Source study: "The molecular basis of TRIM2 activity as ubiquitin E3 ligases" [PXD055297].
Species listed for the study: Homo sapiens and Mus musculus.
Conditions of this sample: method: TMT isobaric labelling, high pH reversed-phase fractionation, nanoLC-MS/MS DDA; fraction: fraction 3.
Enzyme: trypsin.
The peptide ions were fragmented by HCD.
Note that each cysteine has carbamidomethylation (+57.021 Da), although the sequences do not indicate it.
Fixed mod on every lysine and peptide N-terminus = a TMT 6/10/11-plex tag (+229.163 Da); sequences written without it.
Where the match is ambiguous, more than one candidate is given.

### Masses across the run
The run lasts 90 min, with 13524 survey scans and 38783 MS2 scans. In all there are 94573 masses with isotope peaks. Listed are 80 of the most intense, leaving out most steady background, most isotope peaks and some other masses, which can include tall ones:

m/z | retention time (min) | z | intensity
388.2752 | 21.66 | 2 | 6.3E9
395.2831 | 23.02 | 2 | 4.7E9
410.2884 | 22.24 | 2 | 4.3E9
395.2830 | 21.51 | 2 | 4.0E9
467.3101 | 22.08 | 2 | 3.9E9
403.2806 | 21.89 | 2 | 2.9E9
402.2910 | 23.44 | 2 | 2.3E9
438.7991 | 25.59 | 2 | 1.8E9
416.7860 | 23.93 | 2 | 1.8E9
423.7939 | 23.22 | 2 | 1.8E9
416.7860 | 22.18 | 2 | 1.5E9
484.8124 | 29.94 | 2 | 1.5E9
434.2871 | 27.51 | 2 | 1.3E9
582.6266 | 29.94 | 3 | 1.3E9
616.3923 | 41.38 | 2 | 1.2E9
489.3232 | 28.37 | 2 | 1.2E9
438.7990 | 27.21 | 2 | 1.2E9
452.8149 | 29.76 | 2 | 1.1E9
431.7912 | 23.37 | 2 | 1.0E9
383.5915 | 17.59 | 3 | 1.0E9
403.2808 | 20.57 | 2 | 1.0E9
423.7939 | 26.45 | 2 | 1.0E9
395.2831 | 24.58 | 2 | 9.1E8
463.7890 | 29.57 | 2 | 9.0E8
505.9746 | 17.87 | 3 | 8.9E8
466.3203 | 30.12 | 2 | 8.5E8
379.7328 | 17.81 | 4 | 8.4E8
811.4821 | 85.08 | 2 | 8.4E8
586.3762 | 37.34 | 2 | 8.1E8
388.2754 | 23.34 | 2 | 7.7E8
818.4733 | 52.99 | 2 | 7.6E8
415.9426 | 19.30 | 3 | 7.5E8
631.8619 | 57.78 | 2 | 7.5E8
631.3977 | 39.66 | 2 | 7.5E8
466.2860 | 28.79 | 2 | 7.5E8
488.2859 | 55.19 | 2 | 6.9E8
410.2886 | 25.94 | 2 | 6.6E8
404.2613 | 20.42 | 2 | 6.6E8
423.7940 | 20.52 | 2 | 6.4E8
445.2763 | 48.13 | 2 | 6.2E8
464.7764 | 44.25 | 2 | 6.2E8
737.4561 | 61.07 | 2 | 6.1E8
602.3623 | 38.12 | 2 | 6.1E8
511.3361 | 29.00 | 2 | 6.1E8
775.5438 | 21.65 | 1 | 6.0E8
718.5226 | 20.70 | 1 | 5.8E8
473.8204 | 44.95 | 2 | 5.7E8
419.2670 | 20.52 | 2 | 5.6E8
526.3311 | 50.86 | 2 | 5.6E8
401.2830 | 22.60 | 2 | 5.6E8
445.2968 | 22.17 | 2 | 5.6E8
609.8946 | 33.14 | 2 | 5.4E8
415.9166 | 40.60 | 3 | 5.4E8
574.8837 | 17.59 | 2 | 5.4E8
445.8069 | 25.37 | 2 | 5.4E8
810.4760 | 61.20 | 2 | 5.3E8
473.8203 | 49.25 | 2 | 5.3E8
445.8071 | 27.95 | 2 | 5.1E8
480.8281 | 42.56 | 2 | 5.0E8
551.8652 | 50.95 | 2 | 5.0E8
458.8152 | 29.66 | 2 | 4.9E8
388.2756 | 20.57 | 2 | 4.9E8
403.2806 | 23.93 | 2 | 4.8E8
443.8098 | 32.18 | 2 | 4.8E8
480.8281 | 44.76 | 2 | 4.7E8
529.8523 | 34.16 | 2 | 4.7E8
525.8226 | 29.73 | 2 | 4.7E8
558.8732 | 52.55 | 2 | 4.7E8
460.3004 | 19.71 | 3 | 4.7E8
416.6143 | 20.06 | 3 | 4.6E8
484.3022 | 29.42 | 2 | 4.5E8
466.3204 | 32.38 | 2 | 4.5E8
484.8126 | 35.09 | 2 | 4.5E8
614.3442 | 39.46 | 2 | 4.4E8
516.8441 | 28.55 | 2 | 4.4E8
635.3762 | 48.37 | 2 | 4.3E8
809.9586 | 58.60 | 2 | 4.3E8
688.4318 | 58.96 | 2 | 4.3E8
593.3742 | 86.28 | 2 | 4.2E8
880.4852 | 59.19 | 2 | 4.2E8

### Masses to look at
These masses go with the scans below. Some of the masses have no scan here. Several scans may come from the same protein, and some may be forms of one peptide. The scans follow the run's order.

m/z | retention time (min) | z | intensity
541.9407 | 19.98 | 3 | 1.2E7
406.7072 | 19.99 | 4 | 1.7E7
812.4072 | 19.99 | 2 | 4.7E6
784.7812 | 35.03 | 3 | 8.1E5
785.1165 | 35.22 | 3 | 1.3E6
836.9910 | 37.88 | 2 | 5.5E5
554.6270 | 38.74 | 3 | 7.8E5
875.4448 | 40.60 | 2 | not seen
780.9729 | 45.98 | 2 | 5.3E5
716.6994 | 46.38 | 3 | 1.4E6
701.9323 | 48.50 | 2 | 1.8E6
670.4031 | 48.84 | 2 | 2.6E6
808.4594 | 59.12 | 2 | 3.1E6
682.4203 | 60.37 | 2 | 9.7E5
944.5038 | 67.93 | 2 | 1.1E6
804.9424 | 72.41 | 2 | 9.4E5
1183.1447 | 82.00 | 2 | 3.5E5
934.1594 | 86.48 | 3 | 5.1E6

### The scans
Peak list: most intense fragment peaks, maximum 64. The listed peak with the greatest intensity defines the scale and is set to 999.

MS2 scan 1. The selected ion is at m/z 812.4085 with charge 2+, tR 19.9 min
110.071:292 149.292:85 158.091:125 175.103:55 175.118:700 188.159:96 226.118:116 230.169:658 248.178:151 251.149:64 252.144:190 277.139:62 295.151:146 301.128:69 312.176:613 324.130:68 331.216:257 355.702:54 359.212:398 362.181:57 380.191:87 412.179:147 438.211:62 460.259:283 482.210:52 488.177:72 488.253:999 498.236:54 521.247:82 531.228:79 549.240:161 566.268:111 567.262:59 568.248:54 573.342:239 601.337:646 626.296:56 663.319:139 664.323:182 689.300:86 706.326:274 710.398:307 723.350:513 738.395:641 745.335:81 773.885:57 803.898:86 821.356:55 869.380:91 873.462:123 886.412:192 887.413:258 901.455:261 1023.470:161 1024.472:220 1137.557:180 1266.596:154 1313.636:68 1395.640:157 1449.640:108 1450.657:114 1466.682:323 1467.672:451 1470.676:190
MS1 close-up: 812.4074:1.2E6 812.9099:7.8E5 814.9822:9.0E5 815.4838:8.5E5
Fragment ions: immonium H 110.071, y1-17 158.091, y1 175.118, internal PQ 226.118, cleaved tag 230.169, internal LH 251.149, y2-17 295.151, internal HY 301.128, y2 312.176, internal GEH 324.130, a1 331.216, b1 359.212, y6^2 362.181, internal ELH 380.191, internal PQGE 412.179, a2 460.259, b2 488.253, y4 498.236, internal PQGEH 549.240, a3 573.342, b3 601.337, y5 626.296, y6-17 706.326, a4 710.398, y6 723.350, b4 738.395, p-17^2 803.898, y7-17 869.380, a5 873.462, y7 886.412, b5 901.455, y8 1023.470
Matches:
#1 EELHYPQGEHR [very high, 99%]
From: Reticulocalbin-2 (Rcn2, Q8BP92)

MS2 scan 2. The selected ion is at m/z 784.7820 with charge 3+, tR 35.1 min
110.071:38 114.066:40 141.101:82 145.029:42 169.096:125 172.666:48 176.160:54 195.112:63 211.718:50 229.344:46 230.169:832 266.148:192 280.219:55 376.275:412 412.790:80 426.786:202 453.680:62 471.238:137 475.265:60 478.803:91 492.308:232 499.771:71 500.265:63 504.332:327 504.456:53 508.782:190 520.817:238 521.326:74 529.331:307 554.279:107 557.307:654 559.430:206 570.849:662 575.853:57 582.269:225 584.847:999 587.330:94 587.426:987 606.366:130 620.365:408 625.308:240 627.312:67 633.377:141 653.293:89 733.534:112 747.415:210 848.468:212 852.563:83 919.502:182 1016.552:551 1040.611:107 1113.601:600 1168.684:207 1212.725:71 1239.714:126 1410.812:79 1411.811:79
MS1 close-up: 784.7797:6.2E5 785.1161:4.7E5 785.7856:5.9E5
Fragment ions: internal PA-28 141.101, internal PA 169.096, internal PP 195.112, cleaved tag 230.169, internal PPA 266.148, y1 376.275, b4^2 426.786, b5^2 492.308, y7-18^2 499.771, y7-17^2 500.265, y2 504.332, y7^2 508.782, b6^2 520.817, y8^2 557.307, a1 559.430, internal PPAMGQ 582.269, b7^2 584.847, b1 587.426, b8^2 620.365, y3 633.377, y4 747.415, y5 848.468, b4 852.563, y6 919.502, y7 1016.552, y8 1113.601, b7 1168.684, b8 1239.714
Matches:
#1 KPPAMGQAPPATNEQK [very high, 99%]
From: Serine/threonine-protein kinase tousled-like 2 (Tlk2, O55047)

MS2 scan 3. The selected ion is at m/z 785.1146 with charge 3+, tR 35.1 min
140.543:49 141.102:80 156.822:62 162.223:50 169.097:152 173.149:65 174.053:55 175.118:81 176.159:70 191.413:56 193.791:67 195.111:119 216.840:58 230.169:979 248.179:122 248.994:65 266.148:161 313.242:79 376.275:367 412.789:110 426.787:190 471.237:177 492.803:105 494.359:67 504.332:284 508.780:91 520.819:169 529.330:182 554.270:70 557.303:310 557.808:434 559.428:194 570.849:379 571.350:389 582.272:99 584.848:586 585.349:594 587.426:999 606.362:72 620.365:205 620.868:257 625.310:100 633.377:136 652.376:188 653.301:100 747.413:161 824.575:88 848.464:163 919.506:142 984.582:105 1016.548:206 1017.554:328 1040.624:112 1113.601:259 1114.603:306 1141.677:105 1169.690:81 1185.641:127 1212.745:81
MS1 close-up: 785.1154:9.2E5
Fragment ions: cleaved tag 230.169, internal PPA 266.148, y1 376.275, b4^2 426.787, y2 504.332, y7^2 508.780, b6^2 520.819, y8^2 557.303, y8^2 M+1 557.808, a1 559.428, internal PPAMGQ 582.272, b7^2 584.848, b7^2 M+1 585.349, b1 587.426, b8^2 620.365, b8^2 M+1 620.868, y3 633.377, y4 747.413, y5 848.464, y6 919.506, y7 1016.548, y7 M+1 1017.554, b6 1040.624, y8 1113.601, y8 M+1 1114.603
Matches:
#1 KPPAMGQAPPATNEQK via the M+1 peak [very high, 99%]
From: Serine/threonine-protein kinase tousled-like 2 (Tlk2, O55047)

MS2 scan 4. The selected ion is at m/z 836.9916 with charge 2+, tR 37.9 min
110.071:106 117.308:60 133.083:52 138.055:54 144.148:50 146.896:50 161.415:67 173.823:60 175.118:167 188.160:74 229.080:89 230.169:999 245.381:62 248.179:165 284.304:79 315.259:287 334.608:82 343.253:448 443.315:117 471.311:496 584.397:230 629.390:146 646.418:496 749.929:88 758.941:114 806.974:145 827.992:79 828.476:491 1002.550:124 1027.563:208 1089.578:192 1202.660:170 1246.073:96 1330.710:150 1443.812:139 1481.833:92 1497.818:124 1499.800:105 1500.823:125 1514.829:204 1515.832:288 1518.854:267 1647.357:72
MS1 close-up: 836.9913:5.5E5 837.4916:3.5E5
Fragment ions: y1 175.118, cleaved tag 230.169, a1 315.259, b1 343.253, a2 443.315, b2 471.311, b3 584.397, y3-17 629.390, y3 646.418, b10^2 749.929, p-18^2 827.992, p-17^2 828.476, y7 1002.550, b8 1027.563, y8 1089.578, y9 1202.660, y10 1330.710, b10-17 1481.833
Matches:
#1 LQLSGPSDNKR [very high, 99%]
From: Protein FAM171A2 (Fam171a2, A2A699)

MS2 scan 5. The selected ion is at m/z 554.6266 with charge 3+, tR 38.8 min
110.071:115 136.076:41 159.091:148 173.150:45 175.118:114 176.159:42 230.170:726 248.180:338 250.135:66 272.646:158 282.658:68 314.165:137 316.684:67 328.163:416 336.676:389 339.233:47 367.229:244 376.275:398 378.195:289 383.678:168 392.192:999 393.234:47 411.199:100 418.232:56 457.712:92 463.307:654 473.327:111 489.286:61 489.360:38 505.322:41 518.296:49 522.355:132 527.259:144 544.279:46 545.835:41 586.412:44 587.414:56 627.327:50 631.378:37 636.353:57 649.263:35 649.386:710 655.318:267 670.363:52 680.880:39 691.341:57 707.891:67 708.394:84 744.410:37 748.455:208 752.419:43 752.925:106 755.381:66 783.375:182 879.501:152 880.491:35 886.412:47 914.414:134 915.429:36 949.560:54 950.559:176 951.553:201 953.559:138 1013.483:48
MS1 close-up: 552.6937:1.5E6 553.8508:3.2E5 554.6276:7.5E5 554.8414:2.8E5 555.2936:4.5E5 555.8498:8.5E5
Fragment ions: immonium H 110.071, immonium W 159.091, cleaved tag 230.170, y3-17^2 316.684, b3^2 328.163, a1 339.233, b1 367.229, y1 376.275, b4-17^2 383.678, b4^2 392.192, b5^2 457.712, y2 463.307, b2 527.259, a3 627.327, y3-18 631.378, y3 649.386, b3 655.318, y4 748.455, a4 755.381, b4 783.375, y5 879.501, b5 914.414, b6 1013.483
Matches:
#1 HCQQMVWSK [very high, 99%]
From: Prosaposin (Psap, Q61207)

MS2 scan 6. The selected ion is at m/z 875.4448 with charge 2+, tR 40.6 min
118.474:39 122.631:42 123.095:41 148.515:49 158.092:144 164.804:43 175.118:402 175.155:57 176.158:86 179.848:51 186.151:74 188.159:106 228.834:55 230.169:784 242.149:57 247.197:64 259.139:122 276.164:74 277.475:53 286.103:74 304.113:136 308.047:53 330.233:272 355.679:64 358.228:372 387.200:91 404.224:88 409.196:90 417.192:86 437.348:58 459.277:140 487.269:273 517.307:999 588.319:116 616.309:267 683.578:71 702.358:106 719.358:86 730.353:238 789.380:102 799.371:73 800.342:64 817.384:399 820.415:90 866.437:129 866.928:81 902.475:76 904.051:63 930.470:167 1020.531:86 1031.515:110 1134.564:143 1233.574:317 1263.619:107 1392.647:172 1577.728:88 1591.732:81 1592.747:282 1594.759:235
Fragment ions: y1-17 158.092, y1 175.118, cleaved tag 230.169, internal LQ 242.149, y2-17 259.139, y2 276.164, internal TSD-18 286.103, internal TSD 304.113, a1 330.233, b1 358.228, y3-17 387.200, y3 404.224, a2 459.277, b2 487.269, y4 517.307, a3 588.319, b3 616.309, a4 702.358, y6 719.358, b4 730.353, b5-18 799.371, b5 817.384, y7 820.415, p-18^2 866.437, p-17^2 866.928, a6 902.475, b6 930.470, y9 1020.531, b7 1031.515, y10 1134.564, b9 1233.574, y11 1263.619, y12 1392.647
Matches:
#1 QEENSLTSDLQTR [very high, 99%]
From: Chromatin remodeling regulator CECR2 (Cecr2, E9Q2Z1)

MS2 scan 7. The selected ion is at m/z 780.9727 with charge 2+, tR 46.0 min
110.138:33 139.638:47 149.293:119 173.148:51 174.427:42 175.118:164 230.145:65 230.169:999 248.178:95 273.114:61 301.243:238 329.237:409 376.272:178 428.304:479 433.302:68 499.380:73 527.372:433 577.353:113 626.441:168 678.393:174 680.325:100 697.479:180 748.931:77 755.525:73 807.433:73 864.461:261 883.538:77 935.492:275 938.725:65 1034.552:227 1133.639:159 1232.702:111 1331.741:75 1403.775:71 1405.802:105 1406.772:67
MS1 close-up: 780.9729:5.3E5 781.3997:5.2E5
Fragment ions: cleaved tag 230.169, a1 301.243, b1 329.237, y1 376.272, b2 428.304, y2 433.302, a3 499.380, b3 527.372, y4 577.353, b4 626.441, y5 678.393, b5 697.479, y6 807.433, y7 864.461, b7 883.538, y8 935.492, y9 1034.552, y10 1133.639, y11 1232.702
Matches:
#1 VVVVAGETGSGK [very high, 99%]
From: ATP-dependent RNA helicase DHX29 (Dhx29, Q6PGC1)

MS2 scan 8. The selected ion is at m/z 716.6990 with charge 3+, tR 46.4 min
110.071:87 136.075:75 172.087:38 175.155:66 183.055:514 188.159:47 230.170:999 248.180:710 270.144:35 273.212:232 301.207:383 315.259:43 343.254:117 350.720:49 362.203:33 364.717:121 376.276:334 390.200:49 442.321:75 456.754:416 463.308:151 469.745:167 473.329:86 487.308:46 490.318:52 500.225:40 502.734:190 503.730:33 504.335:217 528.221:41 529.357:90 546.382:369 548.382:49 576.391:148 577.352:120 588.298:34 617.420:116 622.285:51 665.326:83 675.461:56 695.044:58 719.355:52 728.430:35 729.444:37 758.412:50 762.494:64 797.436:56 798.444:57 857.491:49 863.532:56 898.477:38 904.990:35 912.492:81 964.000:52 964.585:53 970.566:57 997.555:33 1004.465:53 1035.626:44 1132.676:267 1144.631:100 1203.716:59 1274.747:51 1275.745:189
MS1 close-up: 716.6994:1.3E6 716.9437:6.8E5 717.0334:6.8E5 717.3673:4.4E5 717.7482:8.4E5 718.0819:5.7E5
Fragment ions: none
Matches: unknown

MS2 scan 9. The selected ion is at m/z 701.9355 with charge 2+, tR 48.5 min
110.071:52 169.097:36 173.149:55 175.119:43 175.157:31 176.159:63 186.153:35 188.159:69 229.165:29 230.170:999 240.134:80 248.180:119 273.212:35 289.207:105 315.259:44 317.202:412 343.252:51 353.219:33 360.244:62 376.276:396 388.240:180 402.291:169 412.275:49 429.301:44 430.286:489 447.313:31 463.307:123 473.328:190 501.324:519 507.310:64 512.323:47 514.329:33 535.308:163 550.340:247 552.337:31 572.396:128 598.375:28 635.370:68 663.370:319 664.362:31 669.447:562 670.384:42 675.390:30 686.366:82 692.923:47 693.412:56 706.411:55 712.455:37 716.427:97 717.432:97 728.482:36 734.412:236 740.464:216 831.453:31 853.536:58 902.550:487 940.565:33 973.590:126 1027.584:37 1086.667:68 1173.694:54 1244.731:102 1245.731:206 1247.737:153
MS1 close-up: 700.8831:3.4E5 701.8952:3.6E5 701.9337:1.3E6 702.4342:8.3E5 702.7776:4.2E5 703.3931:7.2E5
Fragment ions: internal AP 169.097, cleaved tag 230.170, internal APA 240.134, a1 289.207, b1 317.202, internal LAPA 353.219, y1 376.276, a2 402.291, b2-18 412.275, b2 430.286, y2 463.307, a3 473.328, b3 501.324, y3 550.340, b4 598.375, y5-17 717.432, b7 853.536, y7 902.550, b8 940.565, y8 973.590, y9 1086.667
Matches:
#1 SLAPAAISSK [very high, 99%]
From: Protein bassoon (Bsn, O88737)

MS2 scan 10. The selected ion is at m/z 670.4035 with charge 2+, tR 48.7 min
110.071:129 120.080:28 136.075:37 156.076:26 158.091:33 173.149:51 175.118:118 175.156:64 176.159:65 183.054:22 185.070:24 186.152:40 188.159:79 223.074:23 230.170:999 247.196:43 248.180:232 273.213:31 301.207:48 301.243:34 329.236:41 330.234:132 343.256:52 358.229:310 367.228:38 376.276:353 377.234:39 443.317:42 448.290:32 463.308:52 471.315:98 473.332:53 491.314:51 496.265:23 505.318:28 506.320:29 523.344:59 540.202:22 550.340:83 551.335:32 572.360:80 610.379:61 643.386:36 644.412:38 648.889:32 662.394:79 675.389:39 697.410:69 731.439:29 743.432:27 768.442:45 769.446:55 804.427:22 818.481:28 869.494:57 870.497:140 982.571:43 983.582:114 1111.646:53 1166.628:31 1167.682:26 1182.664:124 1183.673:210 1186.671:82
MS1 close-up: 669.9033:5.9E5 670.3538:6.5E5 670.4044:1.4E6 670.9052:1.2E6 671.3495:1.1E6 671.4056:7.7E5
Fragment ions: immonium F 120.080, cleaved tag 230.170, a1 330.234, b1 358.229, y1 376.276, a2 443.317, b2 471.315, y2-17 506.320, y2 523.344, b3 572.360, y3 610.379, y4 697.410, y5 768.442, y6 869.494, y7 982.571
Matches:
#1 QITASSFK [very high, 99%]
From: Coagulation factor V (F5, P12259, Homo sapiens)

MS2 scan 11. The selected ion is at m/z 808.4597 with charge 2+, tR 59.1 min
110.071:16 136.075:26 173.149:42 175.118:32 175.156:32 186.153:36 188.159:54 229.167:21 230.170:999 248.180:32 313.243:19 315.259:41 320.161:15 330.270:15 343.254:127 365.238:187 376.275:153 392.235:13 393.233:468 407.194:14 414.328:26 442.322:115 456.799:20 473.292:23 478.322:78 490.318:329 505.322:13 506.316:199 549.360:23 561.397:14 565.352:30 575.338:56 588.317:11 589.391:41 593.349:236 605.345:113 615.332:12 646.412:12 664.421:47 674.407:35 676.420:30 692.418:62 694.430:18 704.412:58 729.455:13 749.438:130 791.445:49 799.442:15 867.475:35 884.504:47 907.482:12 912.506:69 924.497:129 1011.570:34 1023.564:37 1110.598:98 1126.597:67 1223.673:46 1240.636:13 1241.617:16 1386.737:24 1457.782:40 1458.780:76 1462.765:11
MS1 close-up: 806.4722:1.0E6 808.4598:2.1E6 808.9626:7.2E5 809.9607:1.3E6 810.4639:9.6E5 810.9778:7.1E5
Fragment ions: immonium Y 136.075, cleaved tag 230.170, internal VGY 320.161, a1 365.238, y1 376.275, b1 393.233, internal SVGY 407.194, y2-17 473.292, a2 478.322, y2 490.318, b2 506.316, a3 565.352, b3-18 575.338, y3-17 588.317, b3 593.349, y3 605.345, a4 664.421, b4-18 674.407, b4 692.418, y4 704.412, b5 749.438, y5 867.475, a6 884.504, b6 912.506, y6 924.497, b7 1011.570, y7 1023.564, y8 1110.598, b8 1126.597, y9 1223.673, b9 1240.636
Matches:
#1 YISVGYVDNK [very high, 99%]
From: H-2 class I histocompatibility antigen, D-B alpha chain (H2-D1, P01899) (or a close relative)

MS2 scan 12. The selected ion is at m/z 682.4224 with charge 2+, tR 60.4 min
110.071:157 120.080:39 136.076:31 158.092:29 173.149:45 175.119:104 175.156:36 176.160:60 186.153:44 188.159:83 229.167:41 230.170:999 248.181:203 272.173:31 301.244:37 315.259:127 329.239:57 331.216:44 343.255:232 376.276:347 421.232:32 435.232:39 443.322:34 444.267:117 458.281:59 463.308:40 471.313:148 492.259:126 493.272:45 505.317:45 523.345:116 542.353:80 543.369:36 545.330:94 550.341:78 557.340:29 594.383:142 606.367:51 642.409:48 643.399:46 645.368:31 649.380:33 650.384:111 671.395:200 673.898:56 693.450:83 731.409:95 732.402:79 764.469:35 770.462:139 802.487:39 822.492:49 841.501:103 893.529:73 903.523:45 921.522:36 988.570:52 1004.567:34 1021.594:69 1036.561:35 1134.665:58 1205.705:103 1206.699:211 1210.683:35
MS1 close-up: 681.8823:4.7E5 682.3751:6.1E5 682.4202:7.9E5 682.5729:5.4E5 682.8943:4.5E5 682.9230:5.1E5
Fragment ions: immonium F 120.080, cleaved tag 230.170, a1 315.259, b1 343.255, y1 376.276, a2 443.322, b2 471.313, y2 523.345, b3 542.353, y3 594.383, a4 643.399, b4 671.395, y4 693.450, b5 770.462, y5 822.492, b6 841.501, y6 893.529, b7 988.570, y7-17 1004.567, y7 1021.594
Matches:
#1 LQAEVAFK [very high, 99%]
From: PAN2-PAN3 deadenylation complex catalytic subunit Pan2 (Pan2, Q8BGF7)

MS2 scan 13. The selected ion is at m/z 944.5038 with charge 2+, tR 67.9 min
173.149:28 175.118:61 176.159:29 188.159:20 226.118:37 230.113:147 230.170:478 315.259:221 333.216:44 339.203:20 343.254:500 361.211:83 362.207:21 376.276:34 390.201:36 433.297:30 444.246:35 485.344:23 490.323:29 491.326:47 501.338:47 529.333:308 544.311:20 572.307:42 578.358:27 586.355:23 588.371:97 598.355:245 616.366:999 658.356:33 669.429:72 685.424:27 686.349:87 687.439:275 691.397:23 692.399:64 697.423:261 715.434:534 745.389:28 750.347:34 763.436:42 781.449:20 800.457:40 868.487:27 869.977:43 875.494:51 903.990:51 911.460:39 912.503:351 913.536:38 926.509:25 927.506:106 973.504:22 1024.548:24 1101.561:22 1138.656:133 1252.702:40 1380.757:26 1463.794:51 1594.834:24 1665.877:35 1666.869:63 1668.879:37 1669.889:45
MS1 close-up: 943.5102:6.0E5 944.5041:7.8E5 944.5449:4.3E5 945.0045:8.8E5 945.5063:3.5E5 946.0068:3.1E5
Fragment ions: y1 175.118, cleaved tag 230.170, a1 333.216, b1 361.211, b2-64 444.246, b3-64 572.307, b4-64 686.349, b4 750.347, y7 800.457, b6-64 911.460, p-64^2 912.503, b7-64 1024.548, y10 1138.656, y11 1252.702, y12 1380.757, y13-64 1463.794
Matches:
#1 MM[+15.9949]QNPQILAALQER [moderate, 75%]
#2 M[+15.9949]MQNPQILAALQER [very low, 15%]
Positional isomers that this scan does not fully resolve.
From: Nucleosome assembly protein 1-like 1 (Nap1l1, P28656)

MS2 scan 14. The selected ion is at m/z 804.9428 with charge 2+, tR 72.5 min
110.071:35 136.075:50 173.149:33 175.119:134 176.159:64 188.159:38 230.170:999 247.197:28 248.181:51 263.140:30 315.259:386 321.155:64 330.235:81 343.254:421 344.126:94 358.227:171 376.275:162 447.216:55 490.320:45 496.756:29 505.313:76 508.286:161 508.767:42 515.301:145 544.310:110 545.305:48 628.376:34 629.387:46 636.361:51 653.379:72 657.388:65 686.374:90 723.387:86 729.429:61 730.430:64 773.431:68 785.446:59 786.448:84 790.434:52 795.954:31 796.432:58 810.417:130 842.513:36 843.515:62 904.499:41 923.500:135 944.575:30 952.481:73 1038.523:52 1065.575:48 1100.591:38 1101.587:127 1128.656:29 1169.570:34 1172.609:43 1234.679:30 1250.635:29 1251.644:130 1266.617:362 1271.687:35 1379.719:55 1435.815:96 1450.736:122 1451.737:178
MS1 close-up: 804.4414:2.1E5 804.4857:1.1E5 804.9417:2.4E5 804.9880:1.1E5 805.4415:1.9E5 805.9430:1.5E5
Fragment ions: cleaved tag 230.170, a1 315.259, b1 343.254, internal PMD 344.126, y1 376.275, y2 505.313, y3 636.361, b4 686.374, y4 723.387, p-17^2 796.432, y5 810.417, y6 923.500, y7 1038.523, y8 1169.570, y9 1266.617
Matches:
#1 IPMDISSMEK [very high, 99%]
From: Chromatin remodeling regulator CECR2 (Cecr2, E9Q2Z1)
Probably co-isolated: QWIQISDAVYR/2 at m/z 804.44, with y1 175.119, y4 508.286, b2 544.310, b3 657.388, b4 785.446, b7 1100.591

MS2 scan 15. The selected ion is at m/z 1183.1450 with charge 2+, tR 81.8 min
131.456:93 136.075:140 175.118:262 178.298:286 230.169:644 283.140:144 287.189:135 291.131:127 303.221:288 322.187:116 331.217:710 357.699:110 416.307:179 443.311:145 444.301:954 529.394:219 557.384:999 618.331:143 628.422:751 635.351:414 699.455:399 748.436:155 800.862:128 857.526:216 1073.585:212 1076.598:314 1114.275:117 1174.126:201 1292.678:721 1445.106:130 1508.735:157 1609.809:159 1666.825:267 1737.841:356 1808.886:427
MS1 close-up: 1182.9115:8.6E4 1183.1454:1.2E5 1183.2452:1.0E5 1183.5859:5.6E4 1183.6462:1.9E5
Fragment ions: immonium Y 136.075, y1 175.118, cleaved tag 230.169, a1 303.221, b1 331.217, a2 416.307, b2 444.301, a3 529.394, b3 557.384, y5-17 618.331, b4 628.422, y5 635.351, b5 699.455, y6 748.436, b7 857.526, b9 1073.585, y10 1076.598, p-18^2 1174.126, y12 1292.678, y14 1508.735, y15 1609.809, y16 1666.825, y17 1737.841, y18 1808.886
Matches:
#1 TLLAAGTTDSEGVATLPLSYR [very high, 99%]
From: Protein FAM171A2 (Fam171a2, A2A699)

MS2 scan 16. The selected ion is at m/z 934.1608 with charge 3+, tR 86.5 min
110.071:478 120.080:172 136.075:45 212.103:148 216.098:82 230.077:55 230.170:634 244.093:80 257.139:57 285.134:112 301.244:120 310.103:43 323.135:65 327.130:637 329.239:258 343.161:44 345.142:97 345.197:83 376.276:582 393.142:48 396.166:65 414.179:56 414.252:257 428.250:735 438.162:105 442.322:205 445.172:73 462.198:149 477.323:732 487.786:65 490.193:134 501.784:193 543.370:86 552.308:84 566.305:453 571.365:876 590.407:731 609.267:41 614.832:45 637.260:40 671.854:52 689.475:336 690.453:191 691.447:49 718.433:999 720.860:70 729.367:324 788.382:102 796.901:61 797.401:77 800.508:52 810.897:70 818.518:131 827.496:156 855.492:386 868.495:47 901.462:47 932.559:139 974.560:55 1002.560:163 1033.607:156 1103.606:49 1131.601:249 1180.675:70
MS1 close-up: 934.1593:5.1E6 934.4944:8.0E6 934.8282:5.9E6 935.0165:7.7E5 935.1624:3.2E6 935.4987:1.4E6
Fragment ions: immonium H 110.071, immonium F 120.080, immonium Y 136.075, internal PN 212.103, internal TN 216.098, internal ND 230.077, cleaved tag 230.170, internal NE 244.093, internal FH-28 257.139, internal FH 285.134, a1 301.244, internal PND 327.130, b1 329.239, internal NEV 343.161, internal TNE 345.142, y1 376.276, internal NDY 393.142, internal EFH-18 396.166, internal EFH 414.179, b5^2 428.250, b2 442.322, y2 477.323, internal PNDY 490.193, b6^2 501.784, a3 543.370, b7^2 566.305, b3 571.365, y3 590.407, b8^2 614.832, internal PNDYF 637.260, b9^2 671.854, y4 689.475, b4 718.433, b10-17^2 720.860, b10^2 729.367, y5-18 800.508, b11^2 810.897, y5 818.518, a5 827.496, b5 855.492, y6 932.559, a6 974.560, b6 1002.560, y7 1033.607, a7 1103.606, b7 1131.601, y8 1180.675
Matches:
#1 VLEFHFEPNDYFTNEVLTK [very high, 99%]
From: Nucleosome assembly protein 1-like 1 (Nap1l1, P28656)

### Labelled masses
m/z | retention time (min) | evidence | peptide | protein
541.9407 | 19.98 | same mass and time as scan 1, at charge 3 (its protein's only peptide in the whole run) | EELHYPQGEHR | Rcn2 (rests on one peptide)
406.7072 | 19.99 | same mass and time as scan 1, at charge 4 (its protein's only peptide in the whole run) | EELHYPQGEHR | Rcn2 (rests on one peptide)
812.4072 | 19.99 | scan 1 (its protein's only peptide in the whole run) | EELHYPQGEHR | Rcn2 (rests on one peptide)
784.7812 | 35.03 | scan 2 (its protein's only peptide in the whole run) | KPPAMGQAPPATNEQK | Tlk2 (rests on one peptide)
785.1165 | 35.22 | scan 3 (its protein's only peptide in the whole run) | KPPAMGQAPPATNEQK via the M+1 peak | Tlk2 (rests on one peptide)
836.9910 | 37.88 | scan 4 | LQLSGPSDNKR | Fam171a2
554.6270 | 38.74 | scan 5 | HCQQMVWSK | Psap
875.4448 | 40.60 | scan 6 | QEENSLTSDLQTR | Cecr2
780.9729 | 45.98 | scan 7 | VVVVAGETGSGK | Dhx29
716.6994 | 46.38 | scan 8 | not assigned | -
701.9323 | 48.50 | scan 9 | SLAPAAISSK | Bsn
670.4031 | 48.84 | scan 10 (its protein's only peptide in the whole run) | QITASSFK | F5 (rests on one peptide)
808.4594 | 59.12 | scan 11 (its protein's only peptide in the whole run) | YISVGYVDNK | H2-D1 (or a close relative) (rests on one peptide)
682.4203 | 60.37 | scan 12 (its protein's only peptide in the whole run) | LQAEVAFK | Pan2 (rests on one peptide)
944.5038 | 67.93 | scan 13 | MM[+15.9949]QNPQILAALQER (site uncertain) | Nap1l1
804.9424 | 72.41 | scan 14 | IPMDISSMEK | Cecr2
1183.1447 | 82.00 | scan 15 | TLLAAGTTDSEGVATLPLSYR | Fam171a2
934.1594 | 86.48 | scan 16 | VLEFHFEPNDYFTNEVLTK | Nap1l1

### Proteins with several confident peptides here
- Scans 4 and 15: 2 peptides of Protein FAM171A2 (Fam171a2, A2A699). These scans cover residues 68-88 and 354-364 of its 822 residues.
- Scans 6 and 14: 2 peptides of Chromatin remodeling regulator CECR2 (Cecr2, E9Q2Z1). These scans cover residues 220-232 and 457-466 of its 1453 residues.
- Scans 13 and 16: 2 peptides of Nucleosome assembly protein 1-like 1 (Nap1l1, P28656). These scans cover residues 42-55 and 213-231 of its 391 residues.